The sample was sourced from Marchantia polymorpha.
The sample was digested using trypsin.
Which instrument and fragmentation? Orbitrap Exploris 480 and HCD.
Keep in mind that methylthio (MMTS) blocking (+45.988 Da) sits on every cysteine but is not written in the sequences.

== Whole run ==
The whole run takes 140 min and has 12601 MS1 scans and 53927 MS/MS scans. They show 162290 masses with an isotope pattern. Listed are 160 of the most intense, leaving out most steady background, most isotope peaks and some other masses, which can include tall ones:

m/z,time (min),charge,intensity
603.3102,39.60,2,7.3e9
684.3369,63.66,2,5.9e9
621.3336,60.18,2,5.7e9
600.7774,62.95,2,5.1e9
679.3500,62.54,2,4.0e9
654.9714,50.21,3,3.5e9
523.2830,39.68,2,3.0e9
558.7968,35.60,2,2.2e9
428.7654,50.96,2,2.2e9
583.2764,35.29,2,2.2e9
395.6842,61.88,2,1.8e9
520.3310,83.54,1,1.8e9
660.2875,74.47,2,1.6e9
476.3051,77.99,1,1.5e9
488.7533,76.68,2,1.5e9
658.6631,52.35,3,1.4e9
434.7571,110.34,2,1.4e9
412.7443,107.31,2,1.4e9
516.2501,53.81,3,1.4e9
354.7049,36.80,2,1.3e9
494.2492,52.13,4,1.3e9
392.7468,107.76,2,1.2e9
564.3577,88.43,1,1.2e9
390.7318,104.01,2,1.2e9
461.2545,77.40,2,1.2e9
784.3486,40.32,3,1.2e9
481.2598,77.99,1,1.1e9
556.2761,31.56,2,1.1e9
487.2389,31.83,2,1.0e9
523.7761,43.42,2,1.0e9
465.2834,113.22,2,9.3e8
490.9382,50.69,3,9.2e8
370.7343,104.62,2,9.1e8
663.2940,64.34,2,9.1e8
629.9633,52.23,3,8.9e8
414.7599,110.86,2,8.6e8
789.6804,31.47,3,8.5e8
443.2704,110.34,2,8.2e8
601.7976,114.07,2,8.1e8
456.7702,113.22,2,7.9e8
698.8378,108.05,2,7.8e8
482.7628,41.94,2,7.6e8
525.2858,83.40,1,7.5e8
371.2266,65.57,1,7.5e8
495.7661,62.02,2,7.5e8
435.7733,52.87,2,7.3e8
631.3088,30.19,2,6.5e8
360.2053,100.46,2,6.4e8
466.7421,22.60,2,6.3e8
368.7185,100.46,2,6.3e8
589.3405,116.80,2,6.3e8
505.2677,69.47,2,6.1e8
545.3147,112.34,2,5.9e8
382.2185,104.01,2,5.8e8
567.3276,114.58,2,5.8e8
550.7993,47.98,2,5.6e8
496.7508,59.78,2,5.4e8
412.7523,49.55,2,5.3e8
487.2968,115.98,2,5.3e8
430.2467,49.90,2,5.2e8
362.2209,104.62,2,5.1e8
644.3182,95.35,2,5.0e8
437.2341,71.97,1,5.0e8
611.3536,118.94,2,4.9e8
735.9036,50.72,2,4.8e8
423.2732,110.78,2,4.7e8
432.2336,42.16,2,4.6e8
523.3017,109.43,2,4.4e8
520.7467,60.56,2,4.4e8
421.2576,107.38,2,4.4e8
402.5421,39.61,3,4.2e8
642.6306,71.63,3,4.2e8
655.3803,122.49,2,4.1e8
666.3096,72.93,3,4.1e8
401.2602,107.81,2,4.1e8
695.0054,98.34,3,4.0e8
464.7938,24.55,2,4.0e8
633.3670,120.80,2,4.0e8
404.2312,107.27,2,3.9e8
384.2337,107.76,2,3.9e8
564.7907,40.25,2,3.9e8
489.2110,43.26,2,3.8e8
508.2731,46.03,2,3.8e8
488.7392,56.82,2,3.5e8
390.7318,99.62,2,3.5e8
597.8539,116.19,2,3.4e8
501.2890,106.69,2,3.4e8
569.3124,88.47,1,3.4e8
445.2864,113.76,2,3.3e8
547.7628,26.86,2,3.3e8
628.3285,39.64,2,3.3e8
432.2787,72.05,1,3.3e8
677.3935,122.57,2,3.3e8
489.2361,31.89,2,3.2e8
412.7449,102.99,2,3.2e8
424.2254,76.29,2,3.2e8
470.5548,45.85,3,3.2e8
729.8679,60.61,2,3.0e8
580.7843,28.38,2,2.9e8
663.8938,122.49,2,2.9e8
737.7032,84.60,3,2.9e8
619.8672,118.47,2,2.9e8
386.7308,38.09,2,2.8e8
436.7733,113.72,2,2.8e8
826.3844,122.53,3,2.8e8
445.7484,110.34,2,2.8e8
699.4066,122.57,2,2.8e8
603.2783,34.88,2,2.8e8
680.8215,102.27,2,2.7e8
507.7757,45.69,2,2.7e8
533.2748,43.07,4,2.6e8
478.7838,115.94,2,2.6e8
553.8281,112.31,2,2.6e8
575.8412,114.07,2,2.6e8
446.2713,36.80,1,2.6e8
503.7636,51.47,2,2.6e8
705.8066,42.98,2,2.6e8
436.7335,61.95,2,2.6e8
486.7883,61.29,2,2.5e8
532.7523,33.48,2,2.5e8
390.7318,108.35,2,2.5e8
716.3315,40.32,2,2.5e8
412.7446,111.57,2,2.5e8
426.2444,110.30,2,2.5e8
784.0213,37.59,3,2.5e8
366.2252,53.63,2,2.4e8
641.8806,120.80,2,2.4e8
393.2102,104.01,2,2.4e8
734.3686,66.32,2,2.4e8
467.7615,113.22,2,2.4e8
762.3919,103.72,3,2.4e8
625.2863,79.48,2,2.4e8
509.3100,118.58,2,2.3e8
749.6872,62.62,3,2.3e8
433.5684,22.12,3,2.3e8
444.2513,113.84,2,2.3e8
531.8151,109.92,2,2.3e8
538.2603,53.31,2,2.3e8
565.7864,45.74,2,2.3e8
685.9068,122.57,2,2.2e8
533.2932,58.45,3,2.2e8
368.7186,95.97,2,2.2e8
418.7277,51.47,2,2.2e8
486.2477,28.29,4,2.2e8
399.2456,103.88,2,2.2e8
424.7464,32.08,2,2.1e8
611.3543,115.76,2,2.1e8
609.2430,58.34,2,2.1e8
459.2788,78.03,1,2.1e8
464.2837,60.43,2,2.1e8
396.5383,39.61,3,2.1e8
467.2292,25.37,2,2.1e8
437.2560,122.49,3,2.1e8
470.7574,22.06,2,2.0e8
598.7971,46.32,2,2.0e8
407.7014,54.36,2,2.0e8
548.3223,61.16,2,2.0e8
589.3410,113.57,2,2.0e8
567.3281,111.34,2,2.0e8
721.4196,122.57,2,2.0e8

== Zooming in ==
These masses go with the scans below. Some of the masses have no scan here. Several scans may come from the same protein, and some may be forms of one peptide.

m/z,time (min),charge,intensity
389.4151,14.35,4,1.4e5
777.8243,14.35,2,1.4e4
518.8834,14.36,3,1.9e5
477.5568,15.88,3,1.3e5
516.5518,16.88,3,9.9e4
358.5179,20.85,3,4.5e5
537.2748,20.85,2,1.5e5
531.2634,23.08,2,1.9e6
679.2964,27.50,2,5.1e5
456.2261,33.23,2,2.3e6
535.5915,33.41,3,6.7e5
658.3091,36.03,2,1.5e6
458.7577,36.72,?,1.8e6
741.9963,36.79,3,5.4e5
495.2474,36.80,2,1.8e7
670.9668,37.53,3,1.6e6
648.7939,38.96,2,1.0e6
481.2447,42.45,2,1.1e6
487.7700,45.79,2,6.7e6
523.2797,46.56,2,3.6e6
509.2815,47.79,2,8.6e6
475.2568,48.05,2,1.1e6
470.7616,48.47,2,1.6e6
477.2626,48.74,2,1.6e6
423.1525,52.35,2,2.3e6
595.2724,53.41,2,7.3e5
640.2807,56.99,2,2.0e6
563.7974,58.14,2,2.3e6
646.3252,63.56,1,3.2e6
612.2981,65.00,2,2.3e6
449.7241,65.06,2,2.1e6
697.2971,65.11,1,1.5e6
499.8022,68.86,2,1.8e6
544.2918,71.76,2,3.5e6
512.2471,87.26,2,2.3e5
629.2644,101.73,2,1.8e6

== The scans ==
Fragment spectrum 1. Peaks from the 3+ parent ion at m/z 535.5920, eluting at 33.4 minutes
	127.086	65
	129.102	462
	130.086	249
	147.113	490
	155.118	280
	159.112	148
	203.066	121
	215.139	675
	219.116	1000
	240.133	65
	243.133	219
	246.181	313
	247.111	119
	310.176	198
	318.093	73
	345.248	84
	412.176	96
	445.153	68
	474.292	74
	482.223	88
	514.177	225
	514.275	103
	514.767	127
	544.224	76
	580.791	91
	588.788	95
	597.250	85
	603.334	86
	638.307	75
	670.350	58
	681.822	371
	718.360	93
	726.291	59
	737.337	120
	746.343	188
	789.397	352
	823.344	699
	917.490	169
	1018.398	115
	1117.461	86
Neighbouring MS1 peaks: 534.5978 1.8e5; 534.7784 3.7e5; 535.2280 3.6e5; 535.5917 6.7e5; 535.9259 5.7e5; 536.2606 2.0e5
Fragment ions:
- y1 +K, 147.113
- y2 +V, 246.181
- y3 +V, 345.248
- y4 +E, 474.292
- y5 +E, 603.334
- y6 +D, 718.360
- y7 +A, 789.397
- y8 +K, 917.490
- y10++ +DQ, 580.791
- y11++ +D, 638.307
- y12++ +S, 681.822
- y13++ +E, 746.343
- b2 +LE, 243.133
- y1-H2O, 129.102
- y1-NH3, 130.086
- y9-H2O++, 514.275
- y9-NH3++, 514.767
- y13-H2O++, 737.337
- a2, 215.139
- SD internal, 203.066
- SDD internal, 318.093
- ADEE internal, 445.153
Sequences that fit:
  LESDDQKADEEVVK: 0.99
From: non-specific serine/threonine protein kinase (Mp_3g04270, A0AAF6AXB7)
Likely also present: M(+15.99)VPEDGDYK/2 at m/z 535.23, with b2 247.111, y2 310.176, y4 482.223, y5 597.250, y6 726.291, y7 823.344

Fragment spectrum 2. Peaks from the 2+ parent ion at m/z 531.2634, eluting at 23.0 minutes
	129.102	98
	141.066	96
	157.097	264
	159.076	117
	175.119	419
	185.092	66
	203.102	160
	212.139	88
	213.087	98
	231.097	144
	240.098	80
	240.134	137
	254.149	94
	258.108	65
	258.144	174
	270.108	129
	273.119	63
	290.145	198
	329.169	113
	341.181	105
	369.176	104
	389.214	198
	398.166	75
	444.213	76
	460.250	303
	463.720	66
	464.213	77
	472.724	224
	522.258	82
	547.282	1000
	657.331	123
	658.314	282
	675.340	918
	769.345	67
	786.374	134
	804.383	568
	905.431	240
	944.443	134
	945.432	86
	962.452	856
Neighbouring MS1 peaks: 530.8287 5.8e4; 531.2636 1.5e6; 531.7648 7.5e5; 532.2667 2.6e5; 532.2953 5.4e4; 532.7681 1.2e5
Fragment ions:
- y1 +R, 175.119
- y2 +D, 290.145
- y3 +V, 389.214
- y4 +A, 460.250
- y5 +S, 547.282
- y6 +Q, 675.340
- y7 +E, 804.383
- y8 +T, 905.431
- y9 +G, 962.452
- b2 +VG, 157.097
- b3 +T, 258.144
- y2-NH3, 273.119
- y6-H2O, 657.331
- y6-NH3, 658.314
- y6-H2O++, 329.169
- y7-H2O, 786.374
- y8-H2O++, 444.213
- y9-H2O, 944.443
- y9-NH3, 945.432
- y9-H2O++, 472.724
- b3-H2O, 240.134
- b4-H2O, 369.176
- a2, 129.102
- precursor-H2O++, 522.258
- GT-H2O internal, 141.066
- GT internal, 159.076
- TE-CO internal, 203.102
- TE-H2O internal, 213.087
- TE internal, 231.097
- EQ-H2O internal, 240.098
- EQ internal, 258.108
Sequences that fit:
  VGTEQSAVDR: 0.99
From: LisH domain-containing protein (Mp_7g04090, A0AAF6BVZ2)

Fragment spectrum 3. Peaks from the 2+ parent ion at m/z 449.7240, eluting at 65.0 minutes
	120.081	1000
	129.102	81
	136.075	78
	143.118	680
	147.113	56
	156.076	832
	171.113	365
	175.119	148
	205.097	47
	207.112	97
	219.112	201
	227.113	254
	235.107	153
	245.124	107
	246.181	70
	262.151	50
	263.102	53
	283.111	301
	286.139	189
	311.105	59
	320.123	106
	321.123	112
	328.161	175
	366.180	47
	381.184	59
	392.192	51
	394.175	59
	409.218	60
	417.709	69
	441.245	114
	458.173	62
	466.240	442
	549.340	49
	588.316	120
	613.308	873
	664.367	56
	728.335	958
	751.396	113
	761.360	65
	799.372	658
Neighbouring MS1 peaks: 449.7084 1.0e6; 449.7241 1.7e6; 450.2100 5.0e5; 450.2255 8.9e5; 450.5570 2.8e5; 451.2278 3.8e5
Fragment ions:
- y1 +R, 175.119
- y2 +S, 262.151
- y3 +F, 409.218
- y4 +G, 466.240
- y5 +F, 613.308
- y6 +D, 728.335
- y7 +A, 799.372
- b2 +VA, 171.113
- b3 +D, 286.139
- y2-NH3, 245.124
- y3-NH3, 392.192
- a2, 143.118
- FG internal, 205.097
- FS-CO internal, 207.112
- FS internal, 235.107
- DF internal, 263.102
- DFG internal, 320.123
- F immonium, 120.081
Sequences that fit:
  VADFGFSR: 0.99
From: non-specific serine/threonine protein kinase (Mp_3g01680, A0AAF6AWE2)

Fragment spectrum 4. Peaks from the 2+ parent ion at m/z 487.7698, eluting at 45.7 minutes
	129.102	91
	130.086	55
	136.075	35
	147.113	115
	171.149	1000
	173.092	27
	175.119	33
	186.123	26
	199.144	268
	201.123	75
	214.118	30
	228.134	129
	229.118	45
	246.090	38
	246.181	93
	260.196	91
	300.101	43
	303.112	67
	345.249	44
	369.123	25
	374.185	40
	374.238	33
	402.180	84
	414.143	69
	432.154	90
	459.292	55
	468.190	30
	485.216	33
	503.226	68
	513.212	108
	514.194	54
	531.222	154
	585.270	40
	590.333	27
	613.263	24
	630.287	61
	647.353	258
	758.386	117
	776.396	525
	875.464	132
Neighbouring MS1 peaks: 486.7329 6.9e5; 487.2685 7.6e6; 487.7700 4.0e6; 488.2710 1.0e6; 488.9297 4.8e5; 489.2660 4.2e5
Fragment ions:
- y1 +K, 147.113
- y2 +V, 246.181
- y3 +V, 345.249
- y4 +N, 459.292
- y5 +M, 590.333
- y6 +G, 647.353
- y7 +E, 776.396
- y8 +V, 875.464
- b2 +VV, 199.144
- b6, 630.287
- y1-H2O, 129.102
- y1-NH3, 130.086
- y7-H2O, 758.386
- b6-NH3, 613.263
- a2, 171.149
- NV-CO internal, 186.123
- VE-CO internal, 201.123
- NV internal, 214.118
- VE internal, 229.118
- MN internal, 246.090
- GMN internal, 303.112
- GMNV internal, 402.180
- EGMN internal, 432.154
Sequences that fit:
  VVEGMNVVK: 0.99
From: Peptidyl-prolyl cis-trans isomerase (AXG93_3932s1030, A0A176VHH1)

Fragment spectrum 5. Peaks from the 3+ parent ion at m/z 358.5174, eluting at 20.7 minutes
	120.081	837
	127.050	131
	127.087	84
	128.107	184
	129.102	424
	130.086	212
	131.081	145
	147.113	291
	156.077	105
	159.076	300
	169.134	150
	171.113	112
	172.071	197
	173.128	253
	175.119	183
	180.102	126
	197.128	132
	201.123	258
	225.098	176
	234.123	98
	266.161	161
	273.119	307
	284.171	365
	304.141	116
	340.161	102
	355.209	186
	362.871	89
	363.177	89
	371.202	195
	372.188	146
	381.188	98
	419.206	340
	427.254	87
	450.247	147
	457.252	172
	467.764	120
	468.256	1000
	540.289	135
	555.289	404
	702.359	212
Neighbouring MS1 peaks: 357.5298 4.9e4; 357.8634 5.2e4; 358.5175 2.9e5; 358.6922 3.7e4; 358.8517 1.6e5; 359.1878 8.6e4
Fragment ions:
- y1 +K, 147.113
- y2 +H, 284.171
- y3 +S, 371.202
- y4 +P, 468.256
- y5 +S, 555.289
- y6 +F, 702.359
- b2 +VT, 201.123
- b4 +GN, 372.188
- y1-H2O, 129.102
- y1-NH3, 130.086
- y2-H2O, 266.161
- y4-H2O, 450.247
- a2, 173.128
- TG-CO internal, 131.081
- TG internal, 159.076
- GN internal, 172.071
- SH internal, 225.098
- TGN internal, 273.119
- F immonium, 120.081
Sequences that fit:
  VTGNFSPSHK: 0.99
From: non-specific serine/threonine protein kinase (Mp_3g01680, A0AAF6AWE2)

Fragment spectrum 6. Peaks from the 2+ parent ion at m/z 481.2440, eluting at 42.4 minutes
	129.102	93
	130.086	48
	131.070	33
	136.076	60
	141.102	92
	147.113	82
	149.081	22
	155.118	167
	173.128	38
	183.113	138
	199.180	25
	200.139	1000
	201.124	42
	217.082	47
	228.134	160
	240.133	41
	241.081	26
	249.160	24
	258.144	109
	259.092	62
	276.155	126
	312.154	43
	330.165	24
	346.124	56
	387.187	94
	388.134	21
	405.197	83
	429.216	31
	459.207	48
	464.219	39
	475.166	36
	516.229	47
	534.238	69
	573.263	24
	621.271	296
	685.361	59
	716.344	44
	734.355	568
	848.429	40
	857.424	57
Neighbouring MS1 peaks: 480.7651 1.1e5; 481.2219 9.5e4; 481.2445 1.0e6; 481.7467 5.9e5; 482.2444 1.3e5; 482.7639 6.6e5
Fragment ions:
- y1 +K, 147.113
- y2 +E, 276.155
- y3 +E, 405.197
- y4 +E, 534.238
- y5 +S, 621.271
- y6 +L, 734.355
- b2 +NI, 228.134
- y1-H2O, 129.102
- y1-NH3, 130.086
- y2-H2O, 258.144
- y3-H2O, 387.187
- y4-H2O, 516.229
- y6-H2O, 716.344
- a2, 200.139
- LS-CO internal, 173.128
- LS-H2O internal, 183.113
- LS internal, 201.124
- SE internal, 217.082
- EE-H2O internal, 241.081
- EE internal, 259.092
- LSE-H2O internal, 312.154
- LSE internal, 330.165
- SEE internal, 346.124
- EEE internal, 388.134
- LSEE internal, 459.207
- SEEE internal, 475.166
Sequences that fit:
  NILSEEEK: 0.99
From: Uncharacterized protein (AXG93_949s1020, A0A176W0B5)

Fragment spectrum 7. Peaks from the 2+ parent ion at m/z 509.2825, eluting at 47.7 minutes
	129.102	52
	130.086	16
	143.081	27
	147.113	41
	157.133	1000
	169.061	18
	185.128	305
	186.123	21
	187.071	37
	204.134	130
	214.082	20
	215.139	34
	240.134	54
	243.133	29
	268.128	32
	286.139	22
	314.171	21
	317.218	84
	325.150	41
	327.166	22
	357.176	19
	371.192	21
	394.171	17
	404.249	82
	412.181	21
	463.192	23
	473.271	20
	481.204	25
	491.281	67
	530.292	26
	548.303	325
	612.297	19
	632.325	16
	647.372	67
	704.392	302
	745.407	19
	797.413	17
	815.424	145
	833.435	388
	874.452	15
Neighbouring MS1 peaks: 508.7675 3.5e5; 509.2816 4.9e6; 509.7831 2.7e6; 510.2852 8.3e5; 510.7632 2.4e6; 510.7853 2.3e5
Fragment ions:
- y1 +K, 147.113
- y2 +G, 204.134
- y3 +L, 317.218
- y4 +S, 404.249
- y5 +S, 491.281
- y6 +G, 548.303
- y7 +V, 647.372
- y8 +G, 704.392
- y9 +E, 833.435
- b2 +AI, 185.128
- b3 +E, 314.171
- b4 +G, 371.192
- y1-H2O, 129.102
- y1-NH3, 130.086
- y2-H2O, 186.123
- y5-H2O, 473.271
- y6-H2O, 530.292
- y9-H2O, 815.424
- a2, 157.133
- EG-H2O internal, 169.061
- EG internal, 187.071
- IE-CO internal, 215.139
- IE internal, 243.133
- EGV-H2O internal, 268.128
- EGV internal, 286.139
Sequences that fit:
  AIEGVGSSLGK: 0.99
From: Peptidyl-prolyl cis-trans isomerase (AXG93_3932s1030, A0A176VHH1)

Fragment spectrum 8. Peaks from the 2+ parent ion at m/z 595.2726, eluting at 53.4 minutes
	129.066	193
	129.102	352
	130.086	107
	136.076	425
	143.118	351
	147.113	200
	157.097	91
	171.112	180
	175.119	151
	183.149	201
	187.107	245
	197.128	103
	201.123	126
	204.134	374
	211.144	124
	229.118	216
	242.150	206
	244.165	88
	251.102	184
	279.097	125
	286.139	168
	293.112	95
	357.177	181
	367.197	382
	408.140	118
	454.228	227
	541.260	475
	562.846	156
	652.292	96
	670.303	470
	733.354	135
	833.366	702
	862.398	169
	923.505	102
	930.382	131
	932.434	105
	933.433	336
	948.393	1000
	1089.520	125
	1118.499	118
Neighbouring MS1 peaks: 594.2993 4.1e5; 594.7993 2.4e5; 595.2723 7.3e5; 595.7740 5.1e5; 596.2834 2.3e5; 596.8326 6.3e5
Fragment ions:
- y1 +K, 147.113
- y2 +G, 204.134
- y3 +Y, 367.197
- y4 +S, 454.228
- y5 +S, 541.260
- y6 +E, 670.303
- y7 +Y, 833.366
- y8 +D, 948.393
- y10 +GL, 1118.499
- b2 +AG, 129.066
- b3 +L, 242.150
- b4 +D, 357.177
- y1-H2O, 129.102
- y1-NH3, 130.086
- y2-NH3, 187.107
- y6-H2O, 652.292
- y8-H2O, 930.382
- GL-CO internal, 143.118
- GL internal, 171.112
- LD-CO internal, 201.123
- LD internal, 229.118
- SY internal, 251.102
- DY internal, 279.097
- GLD internal, 286.139
- YE internal, 293.112
- DYE internal, 408.140
- Y immonium, 136.076
Sequences that fit:
  AGLDYESSYGK: 0.99
From: Uncharacterized protein (AXG93_4461s1470, A0A176WS95)

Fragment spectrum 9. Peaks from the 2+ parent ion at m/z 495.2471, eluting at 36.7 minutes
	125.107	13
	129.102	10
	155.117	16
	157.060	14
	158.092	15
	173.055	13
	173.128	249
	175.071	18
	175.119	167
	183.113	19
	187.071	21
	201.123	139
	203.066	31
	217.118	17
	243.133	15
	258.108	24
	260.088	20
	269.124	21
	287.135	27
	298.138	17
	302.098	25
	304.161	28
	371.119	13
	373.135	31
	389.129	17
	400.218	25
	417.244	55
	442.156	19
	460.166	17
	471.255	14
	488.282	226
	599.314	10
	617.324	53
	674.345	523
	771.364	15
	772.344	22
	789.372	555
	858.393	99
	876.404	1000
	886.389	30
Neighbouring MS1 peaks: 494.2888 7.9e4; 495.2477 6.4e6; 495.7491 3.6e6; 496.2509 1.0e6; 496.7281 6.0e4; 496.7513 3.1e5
Fragment ions:
- y1 +R, 175.119
- y2 +E, 304.161
- y3 +L, 417.244
- y4 +A, 488.282
- y5 +E, 617.324
- y6 +G, 674.345
- y7 +D, 789.372
- y8 +S, 876.404
- b2 +IS, 201.123
- y1-NH3, 158.092
- y2-NH3, 287.135
- y3-NH3, 400.218
- y4-NH3, 471.255
- y5-H2O, 599.314
- y7-H2O, 771.364
- y7-NH3, 772.344
- y8-H2O, 858.393
- b2-H2O, 183.113
- b3-H2O, 298.138
- a2, 173.128
- DG internal, 173.055
- SD-CO internal, 175.071
- GE internal, 187.071
- SD internal, 203.066
- LE internal, 243.133
- GEA internal, 258.108
- SDG internal, 260.088
- DGE internal, 302.098
- DGEA internal, 373.135
- SDGE internal, 389.129
Sequences that fit:
  ISDGEALER: 0.99
From: Uncharacterized protein (AXG93_2294s1090, A0A176WFB3)

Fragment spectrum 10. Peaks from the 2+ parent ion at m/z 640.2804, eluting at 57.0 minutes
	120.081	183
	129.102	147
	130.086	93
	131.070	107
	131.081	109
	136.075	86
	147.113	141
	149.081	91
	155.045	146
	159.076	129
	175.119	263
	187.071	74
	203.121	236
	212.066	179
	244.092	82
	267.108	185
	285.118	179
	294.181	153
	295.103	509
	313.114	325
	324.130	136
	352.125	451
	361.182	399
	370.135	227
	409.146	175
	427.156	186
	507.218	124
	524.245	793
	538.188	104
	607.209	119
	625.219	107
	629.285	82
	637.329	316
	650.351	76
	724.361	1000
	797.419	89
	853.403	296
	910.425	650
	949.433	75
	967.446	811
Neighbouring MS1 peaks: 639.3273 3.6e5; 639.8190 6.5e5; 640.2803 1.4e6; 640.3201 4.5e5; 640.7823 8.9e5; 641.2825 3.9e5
Fragment ions:
- y1 +R, 175.119
- y3 +GE, 361.182
- y4 +Y, 524.245
- y5 +I, 637.329
- y6 +S, 724.361
- y7 +E, 853.403
- y8 +G, 910.425
- y9 +G, 967.446
- b2 +GN(-17.03), 155.045
- b3 +G, 212.066
- b4 +T, 313.114
- b5 +G, 370.135
- b6 +G, 427.156
- y4-NH3, 507.218
- y9-H2O, 949.433
- b4-H2O, 295.103
- b5-H2O, 352.125
- b6-H2O, 409.146
- b7-H2O, 538.188
- b8-H2O, 625.219
- a4, 285.118
- GT-CO internal, 131.081
- GT internal, 159.076
- GE internal, 187.071
- GGE internal, 244.092
- Y immonium, 136.075
Sequences that fit:
  GN(-17.03)GTGGESIYGER: 0.75
From: Peptidyl-prolyl cis-trans isomerase (AXG93_3932s1030, A0A176VHH1), if the peptide is right

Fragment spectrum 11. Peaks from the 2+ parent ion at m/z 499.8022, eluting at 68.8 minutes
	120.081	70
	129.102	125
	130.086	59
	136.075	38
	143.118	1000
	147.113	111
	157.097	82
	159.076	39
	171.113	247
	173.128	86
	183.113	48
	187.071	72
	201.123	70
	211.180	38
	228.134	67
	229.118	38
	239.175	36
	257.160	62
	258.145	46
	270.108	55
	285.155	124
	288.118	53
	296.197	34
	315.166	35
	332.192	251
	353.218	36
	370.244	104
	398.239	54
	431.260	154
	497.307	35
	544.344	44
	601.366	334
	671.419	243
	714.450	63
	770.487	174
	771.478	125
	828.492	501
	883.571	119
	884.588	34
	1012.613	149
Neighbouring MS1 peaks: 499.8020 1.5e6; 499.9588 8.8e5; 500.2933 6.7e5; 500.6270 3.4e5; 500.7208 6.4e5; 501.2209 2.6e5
Fragment ions:
- y1 +K, 147.113
- y3 +GQ, 332.192
- y4 +V, 431.260
- y5 +L, 544.344
- y6 +G, 601.366
- y7 +L, 714.450
- y8 +G, 771.478
- y9 +G, 828.492
- b2 +GL, 171.113
- b3 +G, 228.134
- b4 +G, 285.155
- b5 +L, 398.239
- y1-H2O, 129.102
- y1-NH3, 130.086
- y2-H2O, 257.160
- y2-NH3, 258.145
- y3-NH3, 315.166
- a2, 143.118
- a5, 370.244
Sequences that fit:
  GLGGLGLVGQK: 0.99
From: protein-histidine N-methyltransferase (Mp_7g19620, A0AAF6C1H8)
Likely also present: VGETVELVGLRPTK/3 at m/z 499.96, with b2 157.097, y6 671.419, y7 770.487, y8 883.571, y9 1012.613

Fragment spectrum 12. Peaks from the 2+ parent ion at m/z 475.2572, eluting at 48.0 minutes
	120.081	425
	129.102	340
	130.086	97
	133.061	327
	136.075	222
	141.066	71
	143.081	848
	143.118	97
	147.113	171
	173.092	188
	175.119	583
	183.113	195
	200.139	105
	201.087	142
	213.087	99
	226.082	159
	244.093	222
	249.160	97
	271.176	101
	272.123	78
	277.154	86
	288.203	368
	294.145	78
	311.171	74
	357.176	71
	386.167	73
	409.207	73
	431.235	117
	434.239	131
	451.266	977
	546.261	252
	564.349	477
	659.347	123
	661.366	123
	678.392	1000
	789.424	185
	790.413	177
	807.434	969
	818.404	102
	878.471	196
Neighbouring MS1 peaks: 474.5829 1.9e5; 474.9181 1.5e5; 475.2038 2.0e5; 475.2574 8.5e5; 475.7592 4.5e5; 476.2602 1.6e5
Fragment ions:
- y1 +R, 175.119
- y2 +I, 288.203
- y3 +Y, 451.266
- y4 +I, 564.349
- y5 +N, 678.392
- y6 +E, 807.434
- y7 +A, 878.471
- b2 +AA, 143.081
- b3 +E, 272.123
- b4 +N, 386.167
- y2-NH3, 271.176
- y3-NH3, 434.239
- y5-NH3, 661.366
- y6-H2O, 789.424
- y6-NH3, 790.413
- AE-CO internal, 173.092
- AE internal, 201.087
- EN-H2O internal, 226.082
- EN internal, 244.093
- IY-CO internal, 249.160
- IY internal, 277.154
- ENI internal, 357.176
- Y immonium, 136.075
Sequences that fit:
  AAENIYIR: 0.99
From: Uncharacterized protein (AXG93_949s1020, A0A176W0B5)

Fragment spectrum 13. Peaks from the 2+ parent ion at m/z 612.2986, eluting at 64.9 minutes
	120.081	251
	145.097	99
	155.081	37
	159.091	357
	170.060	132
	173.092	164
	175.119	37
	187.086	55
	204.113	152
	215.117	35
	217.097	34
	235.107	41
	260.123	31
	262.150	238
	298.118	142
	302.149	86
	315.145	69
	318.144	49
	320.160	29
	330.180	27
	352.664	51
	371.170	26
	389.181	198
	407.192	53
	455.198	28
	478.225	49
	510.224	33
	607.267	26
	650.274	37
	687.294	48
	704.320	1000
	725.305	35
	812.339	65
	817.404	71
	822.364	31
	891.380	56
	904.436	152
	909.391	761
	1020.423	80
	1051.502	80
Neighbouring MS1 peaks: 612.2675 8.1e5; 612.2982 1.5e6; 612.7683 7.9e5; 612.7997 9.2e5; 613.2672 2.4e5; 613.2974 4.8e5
Fragment ions:
- y1 +R, 175.119
- y2 +S, 262.150
- y4 +TD, 478.225
- y5 +E, 607.267
- y6 +P, 704.320
- y6++, 352.664
- y7 +I, 817.404
- y8 +S, 904.436
- y9 +F, 1051.502
- b2 +AT, 173.092
- b3 +F, 320.160
- b4 +S, 407.192
- y6-NH3, 687.294
- b2-H2O, 155.081
- b3-H2O, 302.149
- b4-H2O, 389.181
- a2, 145.097
- FS-H2O internal, 217.097
- FS internal, 235.107
- F immonium, 120.081
Sequences that fit:
  ATFSIPETDSR: 0.99
From: non-specific serine/threonine protein kinase (Mp_3g01680, A0AAF6AWE2)

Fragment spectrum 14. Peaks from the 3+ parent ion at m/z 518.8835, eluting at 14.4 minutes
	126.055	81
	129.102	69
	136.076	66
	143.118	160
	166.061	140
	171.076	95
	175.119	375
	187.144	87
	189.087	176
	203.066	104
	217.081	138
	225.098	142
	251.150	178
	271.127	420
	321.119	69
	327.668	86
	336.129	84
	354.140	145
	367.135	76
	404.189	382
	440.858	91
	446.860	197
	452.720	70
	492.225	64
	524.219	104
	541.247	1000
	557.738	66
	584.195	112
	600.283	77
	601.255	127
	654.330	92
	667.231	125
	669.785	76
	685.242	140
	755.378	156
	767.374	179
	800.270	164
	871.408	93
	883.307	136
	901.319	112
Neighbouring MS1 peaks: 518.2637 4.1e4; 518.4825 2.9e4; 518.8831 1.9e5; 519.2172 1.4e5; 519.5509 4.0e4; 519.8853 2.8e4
Fragment ions:
- y1 +R, 175.119
- y3 +ND, 404.189
- y4 +H, 541.247
- y4++, 271.127
- y5 +I, 654.330
- y5++, 327.668
- y6 +T, 755.378
- y9++ +DED, 557.738
- y10++ +S, 601.255
- y11++ +H, 669.785
- y11+++, 446.860
- b2 +SE, 217.081
- b3 +H, 354.140
- b6 +SDE, 685.242
- b7 +D, 800.270
- b8 +T, 901.319
- y4-NH3, 524.219
- b3-H2O, 336.129
- b6-H2O, 667.231
- b8-H2O, 883.307
- a2, 189.087
- SD internal, 203.066
- HS internal, 225.098
- IH internal, 251.150
- HND internal, 367.135
Sequences that fit:
  SEHSDEDTIHNDR: 0.99
From: PPM-type phosphatase domain-containing protein (Mp_1g01520, A0AAF6AKE4)

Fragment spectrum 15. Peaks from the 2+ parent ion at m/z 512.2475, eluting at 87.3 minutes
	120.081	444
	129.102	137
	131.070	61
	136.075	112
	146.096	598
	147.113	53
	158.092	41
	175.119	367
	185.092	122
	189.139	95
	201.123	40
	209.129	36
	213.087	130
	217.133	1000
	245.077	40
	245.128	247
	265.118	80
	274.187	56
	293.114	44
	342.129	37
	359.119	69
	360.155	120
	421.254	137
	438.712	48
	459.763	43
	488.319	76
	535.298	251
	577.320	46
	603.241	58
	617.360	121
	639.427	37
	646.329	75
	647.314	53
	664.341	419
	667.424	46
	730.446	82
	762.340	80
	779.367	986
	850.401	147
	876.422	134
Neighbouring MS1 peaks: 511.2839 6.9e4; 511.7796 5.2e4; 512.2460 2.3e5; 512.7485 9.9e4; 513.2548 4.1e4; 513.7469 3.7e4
Fragment ions:
- y1 +R, 175.119
- y2 +V, 274.187
- y3 +F, 421.254
- y4 +N, 535.298
- y5 +E, 664.341
- y6 +D, 779.367
- y7 +A, 850.401
- b2 +(+26.02)-FA, 245.128
- b3 +D, 360.155
- b5 +EN, 603.241
- y1-NH3, 158.092
- y5-H2O, 646.329
- y5-NH3, 647.314
- y6-NH3, 762.340
- a1, 146.096
- a2, 217.133
- DE internal, 245.077
- DEN internal, 359.119
- F immonium, 120.081
Sequences that fit:
  (+26.02)-FADENFVR: 0.85
From: Peptidyl-prolyl cis-trans isomerase (AXG93_3932s1030, A0A176VHH1)

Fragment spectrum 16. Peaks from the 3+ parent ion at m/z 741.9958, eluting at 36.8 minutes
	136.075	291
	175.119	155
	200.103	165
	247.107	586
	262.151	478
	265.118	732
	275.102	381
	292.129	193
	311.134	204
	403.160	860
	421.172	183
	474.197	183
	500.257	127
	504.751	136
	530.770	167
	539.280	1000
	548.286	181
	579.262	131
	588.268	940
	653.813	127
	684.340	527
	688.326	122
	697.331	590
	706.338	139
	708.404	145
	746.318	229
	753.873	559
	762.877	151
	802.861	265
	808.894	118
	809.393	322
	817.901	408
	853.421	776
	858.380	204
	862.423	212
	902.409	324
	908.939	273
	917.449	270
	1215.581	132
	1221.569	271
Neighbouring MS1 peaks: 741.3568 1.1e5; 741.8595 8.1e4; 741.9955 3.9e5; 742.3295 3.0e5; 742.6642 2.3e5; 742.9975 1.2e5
Fragment ions:
- y1 +R, 175.119
- y2 +S, 262.151
- y4 +HT, 500.257
- y6 +PS, 684.340
- y10++, 588.268
- y13++ +SND, 746.318
- y14++ +L, 802.861
- y16++ +AQ, 902.409
- b3 +EYQ, 421.172
- y10-H3PO4++, 539.280
- y10-H2O++, 579.262
- y12-H3PO4++, 653.813
- y13-H3PO4++, 697.331
- y14-H3PO4++, 753.873
- y15-H3PO4++, 817.901
- y15-NH3++, 858.380
- y16-H3PO4++, 853.421
- y17-H3PO4++, 917.449
- b2-H2O, 275.102
- b3-H2O, 403.160
- b4-H2O, 474.197
- a2, 265.118
- QA internal, 200.103
- YQ internal, 292.129
- Y immonium, 136.075
Sequences that fit:
  EYQAQLSNDPARS(+79.97)PSHTSR: 0.95
From: non-specific serine/threonine protein kinase (Mp_3g01680, A0AAF6AWE2)

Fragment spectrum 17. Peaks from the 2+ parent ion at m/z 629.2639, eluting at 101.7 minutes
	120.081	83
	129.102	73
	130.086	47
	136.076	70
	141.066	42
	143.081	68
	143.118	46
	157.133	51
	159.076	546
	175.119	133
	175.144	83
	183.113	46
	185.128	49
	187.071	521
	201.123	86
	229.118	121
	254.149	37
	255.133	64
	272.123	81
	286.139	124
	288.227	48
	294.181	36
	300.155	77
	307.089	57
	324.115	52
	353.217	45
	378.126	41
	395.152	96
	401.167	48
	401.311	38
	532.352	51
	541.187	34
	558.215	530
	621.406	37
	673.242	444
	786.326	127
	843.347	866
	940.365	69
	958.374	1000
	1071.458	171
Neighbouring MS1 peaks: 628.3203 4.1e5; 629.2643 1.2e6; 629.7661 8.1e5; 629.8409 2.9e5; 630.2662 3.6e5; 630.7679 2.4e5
Fragment ions:
- y1 +R, 175.119
- y2 +C, 324.115
- y3 +A, 395.152
- y4 +Y, 558.215
- y5 +D, 673.242
- y6 +L, 786.326
- y7 +G, 843.347
- y8 +D, 958.374
- y9 +L, 1071.458
- b2 +DA, 187.071
- b3 +L, 300.155
- y2-NH3, 307.089
- y3-NH3, 378.126
- y4-NH3, 541.187
- y8-H2O, 940.365
- a2, 159.076
- AL-CO internal, 157.133
- AL internal, 185.128
- LD-CO internal, 201.123
- LD internal, 229.118
- LDG internal, 286.139
- DGLD internal, 401.167
- Y immonium, 136.076
Sequences that fit:
  DALDGLDYACR: 0.99
From: Uncharacterized protein (AXG93_2294s1090, A0A176WFB3)

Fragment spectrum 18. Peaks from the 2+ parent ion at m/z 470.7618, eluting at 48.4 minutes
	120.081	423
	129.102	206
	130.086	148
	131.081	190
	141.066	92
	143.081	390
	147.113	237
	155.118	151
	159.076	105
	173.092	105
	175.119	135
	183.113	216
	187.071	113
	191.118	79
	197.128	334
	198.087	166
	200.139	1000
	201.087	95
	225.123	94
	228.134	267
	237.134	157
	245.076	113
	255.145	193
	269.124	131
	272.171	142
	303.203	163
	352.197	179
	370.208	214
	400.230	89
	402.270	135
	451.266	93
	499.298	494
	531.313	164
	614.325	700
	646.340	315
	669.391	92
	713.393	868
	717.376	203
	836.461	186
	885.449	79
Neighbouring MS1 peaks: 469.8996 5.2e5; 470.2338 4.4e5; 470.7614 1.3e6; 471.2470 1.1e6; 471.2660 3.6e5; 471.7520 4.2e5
Fragment ions:
- y1 +R, 175.119
- y2 +P, 272.171
- y3 +Q, 400.230
- y4 +V, 499.298
- y5 +D, 614.325
- y6 +V, 713.393
- b2 +NL, 228.134
- y2-NH3, 255.145
- a2, 200.139
Sequences that fit:
  NLVDVQPR: 0.99
From: CW-type domain-containing protein (AXG93_2407s1030, A0A176W2T6)

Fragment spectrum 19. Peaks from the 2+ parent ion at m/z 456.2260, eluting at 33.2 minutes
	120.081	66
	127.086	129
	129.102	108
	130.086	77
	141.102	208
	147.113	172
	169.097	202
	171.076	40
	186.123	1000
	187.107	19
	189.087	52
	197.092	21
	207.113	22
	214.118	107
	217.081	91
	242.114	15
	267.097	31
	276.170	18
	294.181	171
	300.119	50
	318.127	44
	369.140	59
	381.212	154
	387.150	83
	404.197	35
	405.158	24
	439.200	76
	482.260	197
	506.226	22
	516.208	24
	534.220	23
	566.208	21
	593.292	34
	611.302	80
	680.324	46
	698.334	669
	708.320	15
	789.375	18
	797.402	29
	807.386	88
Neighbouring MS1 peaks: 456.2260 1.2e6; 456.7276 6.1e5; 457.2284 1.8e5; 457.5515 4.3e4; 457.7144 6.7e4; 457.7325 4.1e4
Fragment ions:
- y1 +K, 147.113
- y2 +F, 294.181
- y3 +S, 381.212
- y4 +T, 482.260
- y5 +E, 611.302
- y6 +S, 698.334
- y7 +V, 797.402
- b2 +NV, 214.118
- y1-H2O, 129.102
- y1-NH3, 130.086
- y2-H2O, 276.170
- y5-H2O, 593.292
- y6-H2O, 680.324
- b2-NH3, 197.092
- a2, 186.123
- VS-H2O internal, 169.097
- TS-H2O internal, 171.076
- VS internal, 187.107
- TS internal, 189.087
- SE internal, 217.081
- SET-H2O internal, 300.119
- SET internal, 318.127
- SETS internal, 405.158
- F immonium, 120.081
Sequences that fit:
  NVSETSFK: 0.99
From: PPM-type phosphatase domain-containing protein (Mp_1g01520, A0AAF6AKE4)

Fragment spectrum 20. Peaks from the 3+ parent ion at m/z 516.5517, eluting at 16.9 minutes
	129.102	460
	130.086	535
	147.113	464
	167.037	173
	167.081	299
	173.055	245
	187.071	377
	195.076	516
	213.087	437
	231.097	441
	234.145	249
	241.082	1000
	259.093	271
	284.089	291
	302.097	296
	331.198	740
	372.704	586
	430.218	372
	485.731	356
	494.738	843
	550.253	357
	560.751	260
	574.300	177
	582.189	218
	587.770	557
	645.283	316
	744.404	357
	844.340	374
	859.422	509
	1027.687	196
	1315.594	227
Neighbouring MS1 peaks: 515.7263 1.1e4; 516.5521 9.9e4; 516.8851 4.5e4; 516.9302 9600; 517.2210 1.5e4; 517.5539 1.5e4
Fragment ions:
- y1 +K, 147.113
- y2 +S, 234.145
- y3 +P, 331.198
- y7, 744.404
- y7++, 372.704
- y8 +N(+0.98), 859.422
- y8++, 430.218
- y9++ +E, 494.738
- y11++ +GE, 587.770
- y12++ +D, 645.283
- b2 +EE, 259.093
- y1-H2O, 129.102
- y1-NH3, 130.086
- y9-H2O++, 485.731
- y10-H2O++, 550.253
- b2-H2O, 241.082
- a2, 231.097
- DG internal, 173.055
- GE internal, 187.071
- EDG-H2O internal, 284.089
- EDG internal, 302.097
Sequences that fit:
  EEDGEEN(+0.98)GRAEPSK: 0.99
From: LisH domain-containing protein (Mp_7g04090, A0AAF6BVZ2)

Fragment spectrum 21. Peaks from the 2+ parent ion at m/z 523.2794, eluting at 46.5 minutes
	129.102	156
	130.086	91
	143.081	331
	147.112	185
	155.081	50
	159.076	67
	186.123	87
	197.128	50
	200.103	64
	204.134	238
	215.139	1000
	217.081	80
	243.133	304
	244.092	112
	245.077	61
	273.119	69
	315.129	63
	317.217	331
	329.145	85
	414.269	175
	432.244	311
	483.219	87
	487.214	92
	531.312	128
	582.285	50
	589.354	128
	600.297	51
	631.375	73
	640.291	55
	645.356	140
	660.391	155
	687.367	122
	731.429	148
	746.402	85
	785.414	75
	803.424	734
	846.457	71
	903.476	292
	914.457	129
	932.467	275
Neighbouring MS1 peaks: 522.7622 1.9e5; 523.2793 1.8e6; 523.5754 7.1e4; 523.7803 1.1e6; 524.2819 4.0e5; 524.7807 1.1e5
Fragment ions:
- y1 +K, 147.112
- y5, 589.354
- y6 +A, 660.391
- y7 +A, 731.429
- y8 +D, 846.457
- y9 +G, 903.476
- b2 +AA, 143.081
- b3 +G, 200.103
- b4 +D, 315.129
- y1-H2O, 129.102
- y1-NH3, 130.086
- AGD internal, 244.092
Sequences that fit:
  AAGDAATELVK: 0.98
From: LisH domain-containing protein (Mp_7g04090, A0AAF6BVZ2)
Likely also present: LEGTNVDLGK/2 at m/z 523.28, with y2 204.134, b2 243.133, y3 317.217, y4 432.244, y5 531.312, y6 645.356, y7 746.402, y8 803.424, y9 932.467

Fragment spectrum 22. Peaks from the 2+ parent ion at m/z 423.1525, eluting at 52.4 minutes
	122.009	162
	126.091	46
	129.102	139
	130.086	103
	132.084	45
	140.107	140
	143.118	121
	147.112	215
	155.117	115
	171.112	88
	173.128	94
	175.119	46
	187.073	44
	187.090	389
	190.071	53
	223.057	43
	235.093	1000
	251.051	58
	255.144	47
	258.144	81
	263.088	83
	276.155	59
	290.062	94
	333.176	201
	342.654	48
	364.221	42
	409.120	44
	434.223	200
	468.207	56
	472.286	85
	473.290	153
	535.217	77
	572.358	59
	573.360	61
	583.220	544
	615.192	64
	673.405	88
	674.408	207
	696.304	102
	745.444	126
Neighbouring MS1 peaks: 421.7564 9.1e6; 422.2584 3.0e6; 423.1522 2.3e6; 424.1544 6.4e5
Fragment ions:
- y1 +K, 147.112
- y2 +E, 276.155
- y3 +G, 333.176
- y4 +T, 434.223
- y5 +C, 583.220
- y6 +L, 696.304
- b2 +CL, 263.088
- y1-H2O, 129.102
- y1-NH3, 130.086
- y2-H2O, 258.144
- a1, 122.009
- a2, 235.093
- GE internal, 187.073
- CT-CO internal, 223.057
- CT internal, 251.051
Sequences that fit:
  CLCTGEK: 0.99
From: Peptidyl-prolyl cis-trans isomerase (AXG93_3932s1030, A0A176VHH1)

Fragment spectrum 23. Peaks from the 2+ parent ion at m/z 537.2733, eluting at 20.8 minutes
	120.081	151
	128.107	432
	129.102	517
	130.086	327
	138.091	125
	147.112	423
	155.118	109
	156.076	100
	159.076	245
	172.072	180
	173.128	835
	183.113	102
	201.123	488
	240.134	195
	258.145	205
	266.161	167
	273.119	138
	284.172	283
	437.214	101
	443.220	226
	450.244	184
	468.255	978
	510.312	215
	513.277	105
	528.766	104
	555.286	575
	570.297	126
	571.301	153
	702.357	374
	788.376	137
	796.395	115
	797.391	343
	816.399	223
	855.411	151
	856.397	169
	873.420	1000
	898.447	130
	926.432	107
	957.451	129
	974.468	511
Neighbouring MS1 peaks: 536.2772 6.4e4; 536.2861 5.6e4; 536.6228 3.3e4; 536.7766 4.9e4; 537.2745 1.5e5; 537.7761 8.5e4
The same neutral mass as scan 5, at another charge and at about the same time. Recurring here: scan 5's b2, y1, y2, y4, y5 and y6.
Fragment ions:
- y1 +K, 147.112
- y2 +H, 284.172
- y4 +PS, 468.255
- y5 +S, 555.286
- y6 +F, 702.357
- y7 +N, 816.399
- y8 +G, 873.420
- y8++, 437.214
- y9 +T, 974.468
- b2 +VT, 201.123
- b3 +G, 258.145
- y1-H2O, 129.102
- y1-NH3, 130.086
- y2-H2O, 266.161
- y4-H2O, 450.244
- y8-H2O, 855.411
- y8-NH3, 856.397
- b2-H2O, 183.113
- b3-H2O, 240.134
- a2, 173.128
- TG internal, 159.076
- GN internal, 172.072
- TGN internal, 273.119
- F immonium, 120.081
Sequences that fit:
  VTGNFSPSHK: 0.99
From: non-specific serine/threonine protein kinase (Mp_3g01680, A0AAF6AWE2)

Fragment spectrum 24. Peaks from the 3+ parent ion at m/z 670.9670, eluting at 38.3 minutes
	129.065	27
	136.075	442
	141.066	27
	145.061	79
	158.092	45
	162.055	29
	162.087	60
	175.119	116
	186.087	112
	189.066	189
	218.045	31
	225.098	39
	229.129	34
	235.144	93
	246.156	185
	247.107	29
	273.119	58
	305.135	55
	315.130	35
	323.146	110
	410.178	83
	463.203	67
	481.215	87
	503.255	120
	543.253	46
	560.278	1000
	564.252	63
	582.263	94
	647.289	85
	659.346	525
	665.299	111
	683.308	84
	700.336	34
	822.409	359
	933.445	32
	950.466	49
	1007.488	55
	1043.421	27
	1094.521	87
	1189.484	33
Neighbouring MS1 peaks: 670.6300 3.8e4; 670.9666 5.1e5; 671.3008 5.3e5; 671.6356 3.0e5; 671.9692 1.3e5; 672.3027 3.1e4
Fragment ions: no assignments
Sequences that fit: none found

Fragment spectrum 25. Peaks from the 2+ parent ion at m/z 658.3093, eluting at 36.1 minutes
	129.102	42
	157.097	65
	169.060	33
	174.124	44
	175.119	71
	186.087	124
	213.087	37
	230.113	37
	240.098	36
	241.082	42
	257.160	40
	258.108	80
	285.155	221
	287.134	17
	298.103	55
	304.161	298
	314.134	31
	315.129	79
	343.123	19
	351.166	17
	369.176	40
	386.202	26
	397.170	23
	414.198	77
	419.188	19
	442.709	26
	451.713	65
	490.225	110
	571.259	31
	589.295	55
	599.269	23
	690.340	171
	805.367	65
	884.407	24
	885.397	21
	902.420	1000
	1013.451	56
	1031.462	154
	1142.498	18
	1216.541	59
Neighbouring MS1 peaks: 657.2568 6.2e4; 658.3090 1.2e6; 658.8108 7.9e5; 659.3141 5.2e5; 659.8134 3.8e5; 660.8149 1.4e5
Fragment ions:
- y1 +R, 175.119
- y2 +E, 304.161
- y3 +D, 419.188
- y4 +A, 490.225
- y5 +V, 589.295
- y6 +T, 690.340
- y7 +D, 805.367
- y8 +P, 902.420
- y8++, 451.713
- y9 +E, 1031.462
- y11 +GQ, 1216.541
- b2 +VG, 157.097
- b3 +Q, 285.155
- b4 +E, 414.198
- y2-NH3, 287.134
- y8-H2O, 884.407
- y8-NH3, 885.397
- y8-H2O++, 442.709
- y9-H2O, 1013.451
- y10-NH3, 1142.498
- y10-H2O++, 571.259
- b4-NH3, 397.170
- a2, 129.102
- a3, 257.160
- a4, 386.202
- GQ internal, 186.087
- PD internal, 213.087
- QE-CO internal, 230.113
- QE-H2O internal, 240.098
- QE internal, 258.108
- PDT internal, 314.134
- GQE internal, 315.129
- PDTVAD internal, 599.269
Sequences that fit:
  VGQEPDTVADER: 0.99
From: PPM-type phosphatase domain-containing protein (Mp_1g01520, A0AAF6AKE4)

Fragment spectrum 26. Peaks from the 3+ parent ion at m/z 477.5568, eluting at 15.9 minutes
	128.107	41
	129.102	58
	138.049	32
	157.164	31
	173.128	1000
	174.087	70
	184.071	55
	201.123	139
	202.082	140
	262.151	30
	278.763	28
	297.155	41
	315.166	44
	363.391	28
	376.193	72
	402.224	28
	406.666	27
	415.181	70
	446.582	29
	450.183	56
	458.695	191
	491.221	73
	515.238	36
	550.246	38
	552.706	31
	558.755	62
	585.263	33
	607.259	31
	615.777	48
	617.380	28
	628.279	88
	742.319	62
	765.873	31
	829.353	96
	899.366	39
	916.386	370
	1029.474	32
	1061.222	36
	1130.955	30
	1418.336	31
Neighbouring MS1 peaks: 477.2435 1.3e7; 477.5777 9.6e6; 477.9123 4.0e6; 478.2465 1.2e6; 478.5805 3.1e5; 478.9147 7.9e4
Fragment ions:
- y2 +SR, 262.151
- y3 +N, 376.193
- y4 +D, 491.221
- y5 +H, 628.279
- y6 +N, 742.319
- y7 +S, 829.353
- y7++, 415.181
- y8 +S, 916.386
- y8++, 458.695
- y9 +I, 1029.474
- y9++, 515.238
- y10++ +S, 558.755
- y11++ +N, 615.777
- b2 +TV, 201.123
- b3 +N, 315.166
- b11++, 585.263
- y7-NH3++, 406.666
- y8-NH3, 899.366
- y8-NH3++, 450.183
- y10-NH3++, 550.246
- y11-NH3++, 607.259
- b3-H2O, 297.155
- a2, 173.128
- NS-CO internal, 174.087
- NS-H2O internal, 184.071
- NS internal, 202.082
Sequences that fit:
  TVNSISSNHDNSR: 0.99
From: non-specific serine/threonine protein kinase (Mp_3g01680, A0AAF6AWE2)

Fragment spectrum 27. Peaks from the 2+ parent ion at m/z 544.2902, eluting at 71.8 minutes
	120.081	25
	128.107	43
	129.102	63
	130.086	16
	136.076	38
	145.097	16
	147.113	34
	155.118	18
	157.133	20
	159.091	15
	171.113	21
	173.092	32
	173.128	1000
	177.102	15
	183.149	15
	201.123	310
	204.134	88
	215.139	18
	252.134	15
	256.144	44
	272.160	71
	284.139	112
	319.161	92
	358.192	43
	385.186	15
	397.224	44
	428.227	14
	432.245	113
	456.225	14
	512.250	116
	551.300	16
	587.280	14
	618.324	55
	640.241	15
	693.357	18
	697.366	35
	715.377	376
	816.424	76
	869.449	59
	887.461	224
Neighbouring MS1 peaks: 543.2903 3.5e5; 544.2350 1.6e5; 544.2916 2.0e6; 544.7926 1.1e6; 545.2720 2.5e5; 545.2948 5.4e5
Fragment ions:
- y1 +K, 147.113
- y2 +G, 204.134
- y3 +D, 319.161
- y4 +L, 432.245
- y5 +W, 618.324
- y6 +P, 715.377
- y6++, 358.192
- y7 +T, 816.424
- y8 +A, 887.461
- b2 +TV, 201.123
- b3 +A, 272.160
- y1-H2O, 129.102
- y1-NH3, 130.086
- y6-H2O, 697.366
- y8-H2O, 869.449
- a2, 173.128
- AT-CO internal, 145.097
- VA internal, 171.113
- AT internal, 173.092
- PW-CO internal, 256.144
- PW internal, 284.139
- TPW internal, 385.186
- PWL internal, 397.224
- ATPW internal, 456.225
- PWLD internal, 512.250
- W immonium, 159.091
Sequences that fit:
  TVATPWLDGK: 0.99
From: Peptidyl-prolyl cis-trans isomerase (AXG93_3932s1030, A0A176VHH1)

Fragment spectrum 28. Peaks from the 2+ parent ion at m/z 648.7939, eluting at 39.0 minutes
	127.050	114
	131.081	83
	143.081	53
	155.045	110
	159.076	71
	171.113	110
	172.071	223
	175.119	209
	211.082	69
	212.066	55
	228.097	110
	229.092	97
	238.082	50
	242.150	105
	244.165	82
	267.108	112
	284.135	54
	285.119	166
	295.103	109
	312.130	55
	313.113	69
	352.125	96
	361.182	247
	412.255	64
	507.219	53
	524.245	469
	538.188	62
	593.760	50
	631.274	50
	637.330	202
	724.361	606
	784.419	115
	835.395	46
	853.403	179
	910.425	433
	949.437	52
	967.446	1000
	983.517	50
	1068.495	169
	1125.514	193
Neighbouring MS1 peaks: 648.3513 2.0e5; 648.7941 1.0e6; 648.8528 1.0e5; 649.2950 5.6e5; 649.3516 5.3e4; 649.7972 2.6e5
Fragment ions:
- y1 +R, 175.119
- y3 +GE, 361.182
- y4 +Y, 524.245
- y5 +I, 637.330
- y6 +S, 724.361
- y7 +E, 853.403
- y8 +G, 910.425
- y9 +G, 967.446
- y10 +T, 1068.495
- y11 +G, 1125.514
- b2 +GN, 172.071
- b3 +G, 229.092
- y4-NH3, 507.219
- y7-H2O, 835.395
- y9-H2O, 949.437
- b2-NH3, 155.045
- b3-H2O, 211.082
- b3-NH3, 212.066
- b4-H2O, 312.130
- b4-NH3, 313.113
- GT-CO internal, 131.081
- GT internal, 159.076
Sequences that fit:
  GNGTGGESIYGER: 0.99
From: Peptidyl-prolyl cis-trans isomerase (AXG93_3932s1030, A0A176VHH1)

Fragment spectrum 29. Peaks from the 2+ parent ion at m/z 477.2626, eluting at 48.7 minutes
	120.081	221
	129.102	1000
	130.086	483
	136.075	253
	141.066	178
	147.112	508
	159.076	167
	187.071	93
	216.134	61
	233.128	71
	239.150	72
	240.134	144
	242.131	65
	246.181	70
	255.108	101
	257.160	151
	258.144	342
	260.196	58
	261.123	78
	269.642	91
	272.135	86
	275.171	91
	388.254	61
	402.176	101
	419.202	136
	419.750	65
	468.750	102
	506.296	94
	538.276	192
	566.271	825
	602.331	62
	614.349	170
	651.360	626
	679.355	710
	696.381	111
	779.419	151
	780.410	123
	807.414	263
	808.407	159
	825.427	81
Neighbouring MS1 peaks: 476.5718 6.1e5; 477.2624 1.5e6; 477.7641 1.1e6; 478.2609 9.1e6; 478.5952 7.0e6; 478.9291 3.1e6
Fragment ions:
- y1 +K, 147.112
- y2 +Q, 275.171
- y3 +I, 388.254
- y6++ +RFF, 419.750
- b2 +DR, 272.135
- b3 +F, 419.202
- b4 +F, 566.271
- b5 +I, 679.355
- b6 +Q, 807.414
- y1-H2O, 129.102
- y1-NH3, 130.086
- y2-H2O, 257.160
- y2-NH3, 258.144
- b2-NH3, 255.108
- b3-NH3, 402.176
- a4, 538.276
- a5, 651.360
- a6, 779.419
- precursor-NH3++, 468.750
- F immonium, 120.081
Sequences that fit:
  DRFFIQK: 0.99
From: Uncharacterized protein (AXG93_2294s1090, A0A176WFB3)

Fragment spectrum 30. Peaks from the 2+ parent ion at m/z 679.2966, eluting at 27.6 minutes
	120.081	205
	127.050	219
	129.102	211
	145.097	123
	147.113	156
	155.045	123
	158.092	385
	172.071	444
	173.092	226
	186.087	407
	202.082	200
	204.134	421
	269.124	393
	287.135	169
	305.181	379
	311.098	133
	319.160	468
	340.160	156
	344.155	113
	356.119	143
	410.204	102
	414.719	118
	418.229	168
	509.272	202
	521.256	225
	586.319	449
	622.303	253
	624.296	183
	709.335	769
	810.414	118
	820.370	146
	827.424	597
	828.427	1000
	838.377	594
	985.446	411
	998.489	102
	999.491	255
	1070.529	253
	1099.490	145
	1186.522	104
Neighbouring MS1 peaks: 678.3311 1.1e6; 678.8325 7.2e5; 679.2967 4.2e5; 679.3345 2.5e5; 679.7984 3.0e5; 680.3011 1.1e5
Fragment ions:
- y1 +K, 147.113
- y2 +G, 204.134
- y3 +T, 305.181
- y5 +SE, 521.256
- y6 +T, 622.303
- y7 +S, 709.335
- y8 +E, 838.377
- y9 +F, 985.446
- y10 +N, 1099.490
- y11 +S, 1186.522
- b2 +GN, 172.071
- y1-H2O, 129.102
- y8-H2O, 820.370
- b2-NH3, 155.045
- b4-NH3, 356.119
- NS internal, 202.082
- F immonium, 120.081
Sequences that fit:
  GNSNFESTSETGK: 0.99
From: LisH domain-containing protein (Mp_7g04090, A0AAF6BVZ2)

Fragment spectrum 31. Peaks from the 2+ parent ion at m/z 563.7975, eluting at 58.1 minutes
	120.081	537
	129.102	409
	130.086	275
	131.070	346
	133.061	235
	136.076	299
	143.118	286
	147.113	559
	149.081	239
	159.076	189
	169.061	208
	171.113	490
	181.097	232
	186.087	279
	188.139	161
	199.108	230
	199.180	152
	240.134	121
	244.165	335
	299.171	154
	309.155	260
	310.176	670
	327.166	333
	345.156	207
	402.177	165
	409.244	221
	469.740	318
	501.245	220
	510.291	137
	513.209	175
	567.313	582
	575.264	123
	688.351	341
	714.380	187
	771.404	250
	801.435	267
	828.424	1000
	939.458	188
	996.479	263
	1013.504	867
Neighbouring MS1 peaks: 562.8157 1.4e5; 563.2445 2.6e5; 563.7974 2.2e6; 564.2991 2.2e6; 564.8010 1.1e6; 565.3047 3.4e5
Fragment ions:
- y1 +K, 147.113
- y2 +Y, 310.176
- y3 +V, 409.244
- y4 +T, 510.291
- y5 +G, 567.313
- y6 +F, 714.380
- y7 +G, 771.404
- y8 +G, 828.424
- y10 +GQ, 1013.504
- b2 +IG, 171.113
- b3 +Q, 299.171
- y1-H2O, 129.102
- y1-NH3, 130.086
- y9-NH3, 939.458
- y9-H2O++, 469.740
- y10-NH3, 996.479
- a2, 143.118
- GT internal, 159.076
- GQ internal, 186.087
- F immonium, 120.081
- Y immonium, 136.076
Sequences that fit:
  IGQGGFGTVYK: 0.99
From: non-specific serine/threonine protein kinase (Mp_3g01680, A0AAF6AWE2)

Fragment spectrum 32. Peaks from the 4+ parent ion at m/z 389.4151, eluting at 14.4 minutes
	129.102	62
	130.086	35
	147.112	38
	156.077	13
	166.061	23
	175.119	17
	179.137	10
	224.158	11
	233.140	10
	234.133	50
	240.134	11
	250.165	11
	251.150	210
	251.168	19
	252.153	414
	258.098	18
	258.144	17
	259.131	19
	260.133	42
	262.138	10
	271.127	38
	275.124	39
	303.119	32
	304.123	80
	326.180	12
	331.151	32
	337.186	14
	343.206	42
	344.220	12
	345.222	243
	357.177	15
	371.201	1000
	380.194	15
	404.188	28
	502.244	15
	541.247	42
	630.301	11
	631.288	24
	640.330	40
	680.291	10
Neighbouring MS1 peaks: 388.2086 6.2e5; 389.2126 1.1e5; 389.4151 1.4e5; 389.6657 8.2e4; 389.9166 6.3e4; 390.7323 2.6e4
Same neutral mass as scan 14, in a different charge state and at about the same time. Shared peaks include scan 14's y1, y3, y4 and y4++.
Fragment ions:
- y1 +R, 175.119
- y3 +ND, 404.188
- y4 +H, 541.247
- y4++, 271.127
Sequences that fit:
  SEHSDEDTIHNDR: 0.50
From: PPM-type phosphatase domain-containing protein (Mp_1g01520, A0AAF6AKE4), if the peptide is right

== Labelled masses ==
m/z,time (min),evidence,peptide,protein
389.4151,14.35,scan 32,SEHSDEDTIHNDR (uncertain),"PPM-type phosphatase domain-containing protein (A0AAF6AKE4), if the peptide is right"
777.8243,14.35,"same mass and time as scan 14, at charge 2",SEHSDEDTIHNDR,PPM-type phosphatase domain-containing protein (A0AAF6AKE4)
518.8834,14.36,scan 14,SEHSDEDTIHNDR,PPM-type phosphatase domain-containing protein (A0AAF6AKE4)
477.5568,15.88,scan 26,TVNSISSNHDNSR,non-specific serine/threonine protein kinase (A0AAF6AWE2)
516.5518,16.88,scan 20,EEDGEEN(+0.98)GRAEPSK,LisH domain-containing protein (A0AAF6BVZ2)
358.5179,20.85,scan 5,VTGNFSPSHK,non-specific serine/threonine protein kinase (A0AAF6AWE2)
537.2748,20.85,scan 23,VTGNFSPSHK,non-specific serine/threonine protein kinase (A0AAF6AWE2)
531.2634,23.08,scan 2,VGTEQSAVDR,LisH domain-containing protein (A0AAF6BVZ2)
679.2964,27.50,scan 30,GNSNFESTSETGK,LisH domain-containing protein (A0AAF6BVZ2)
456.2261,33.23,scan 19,NVSETSFK,PPM-type phosphatase domain-containing protein (A0AAF6AKE4)
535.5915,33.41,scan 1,LESDDQKADEEVVK,non-specific serine/threonine protein kinase (A0AAF6AXB7)
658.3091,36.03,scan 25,VGQEPDTVADER,PPM-type phosphatase domain-containing protein (A0AAF6AKE4)
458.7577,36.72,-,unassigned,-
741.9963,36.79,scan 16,EYQAQLSNDPARS(+79.97)PSHTSR,non-specific serine/threonine protein kinase (A0AAF6AWE2)
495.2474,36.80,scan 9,ISDGEALER,Uncharacterized protein (A0A176WFB3)
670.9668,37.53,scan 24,unassigned,-
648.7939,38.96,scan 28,GNGTGGESIYGER,Peptidyl-prolyl cis-trans isomerase (A0A176VHH1)
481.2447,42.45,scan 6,NILSEEEK,Uncharacterized protein (A0A176W0B5)
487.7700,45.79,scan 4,VVEGMNVVK,Peptidyl-prolyl cis-trans isomerase (A0A176VHH1)
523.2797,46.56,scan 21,AAGDAATELVK,LisH domain-containing protein (A0AAF6BVZ2)
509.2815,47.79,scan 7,AIEGVGSSLGK,Peptidyl-prolyl cis-trans isomerase (A0A176VHH1)
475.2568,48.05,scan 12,AAENIYIR,Uncharacterized protein (A0A176W0B5)
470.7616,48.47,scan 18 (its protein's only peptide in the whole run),NLVDVQPR,CW-type domain-containing protein (A0A176W2T6) (rests on one peptide)
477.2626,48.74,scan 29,DRFFIQK,Uncharacterized protein (A0A176WFB3)
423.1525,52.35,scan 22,CLCTGEK,Peptidyl-prolyl cis-trans isomerase (A0A176VHH1)
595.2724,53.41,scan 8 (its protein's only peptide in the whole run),AGLDYESSYGK,Uncharacterized protein (A0A176WS95) (rests on one peptide)
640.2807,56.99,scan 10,GN(-17.03)GTGGESIYGER (uncertain),"Peptidyl-prolyl cis-trans isomerase (A0A176VHH1), if the peptide is right"
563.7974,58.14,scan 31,IGQGGFGTVYK,non-specific serine/threonine protein kinase (A0AAF6AWE2)
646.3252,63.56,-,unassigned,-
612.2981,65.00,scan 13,ATFSIPETDSR,non-specific serine/threonine protein kinase (A0AAF6AWE2)
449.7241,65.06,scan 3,VADFGFSR,non-specific serine/threonine protein kinase (A0AAF6AWE2)
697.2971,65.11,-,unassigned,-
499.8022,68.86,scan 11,GLGGLGLVGQK,protein-histidine N-methyltransferase (A0AAF6C1H8)
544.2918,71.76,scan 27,TVATPWLDGK,Peptidyl-prolyl cis-trans isomerase (A0A176VHH1)
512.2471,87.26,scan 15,(+26.02)-FADENFVR,Peptidyl-prolyl cis-trans isomerase (A0A176VHH1)
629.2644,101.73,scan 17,DALDGLDYACR,Uncharacterized protein (A0A176WFB3)

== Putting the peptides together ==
- Scans 2, 20, 21 and 30: 4 peptides of LisH domain-containing protein (Mp_7g04090, A0AAF6BVZ2). These scans cover residues 293-302, 380-393, 440-452 and 516-526 of its 2068 residues.
- Scans 3, 5, 13, 16, 23, 26 and 31: 6 peptides of non-specific serine/threonine protein kinase (Mp_3g01680, A0AAF6AWE2). These scans cover residues 205-217, 256-276, 402-409, 540-558 and 562-572 of its 609 residues.
- Scans 4, 7, 15, 22, 27 and 28: 6 peptides of Peptidyl-prolyl cis-trans isomerase (AXG93_3932s1030, A0A176VHH1). These scans cover residues 41-47, 80-100, 126-135 and 142-161 of its 175 residues. Scan 10 may belong here too.
- Scans 6 and 12: 2 peptides of Uncharacterized protein (AXG93_949s1020, A0A176W0B5). These scans cover residues 33-48 of its 157 residues.
- Scans 9, 17 and 29: 3 peptides of Uncharacterized protein (AXG93_2294s1090, A0A176WFB3). These scans cover residues 113-128 and 191-201 of its 227 residues.
- Scans 14, 19 and 25: 3 peptides of PPM-type phosphatase domain-containing protein (Mp_1g01520, A0AAF6AKE4). These scans cover residues 128-135, 659-670 and 826-838 of its 1037 residues. Scan 32 may belong here too.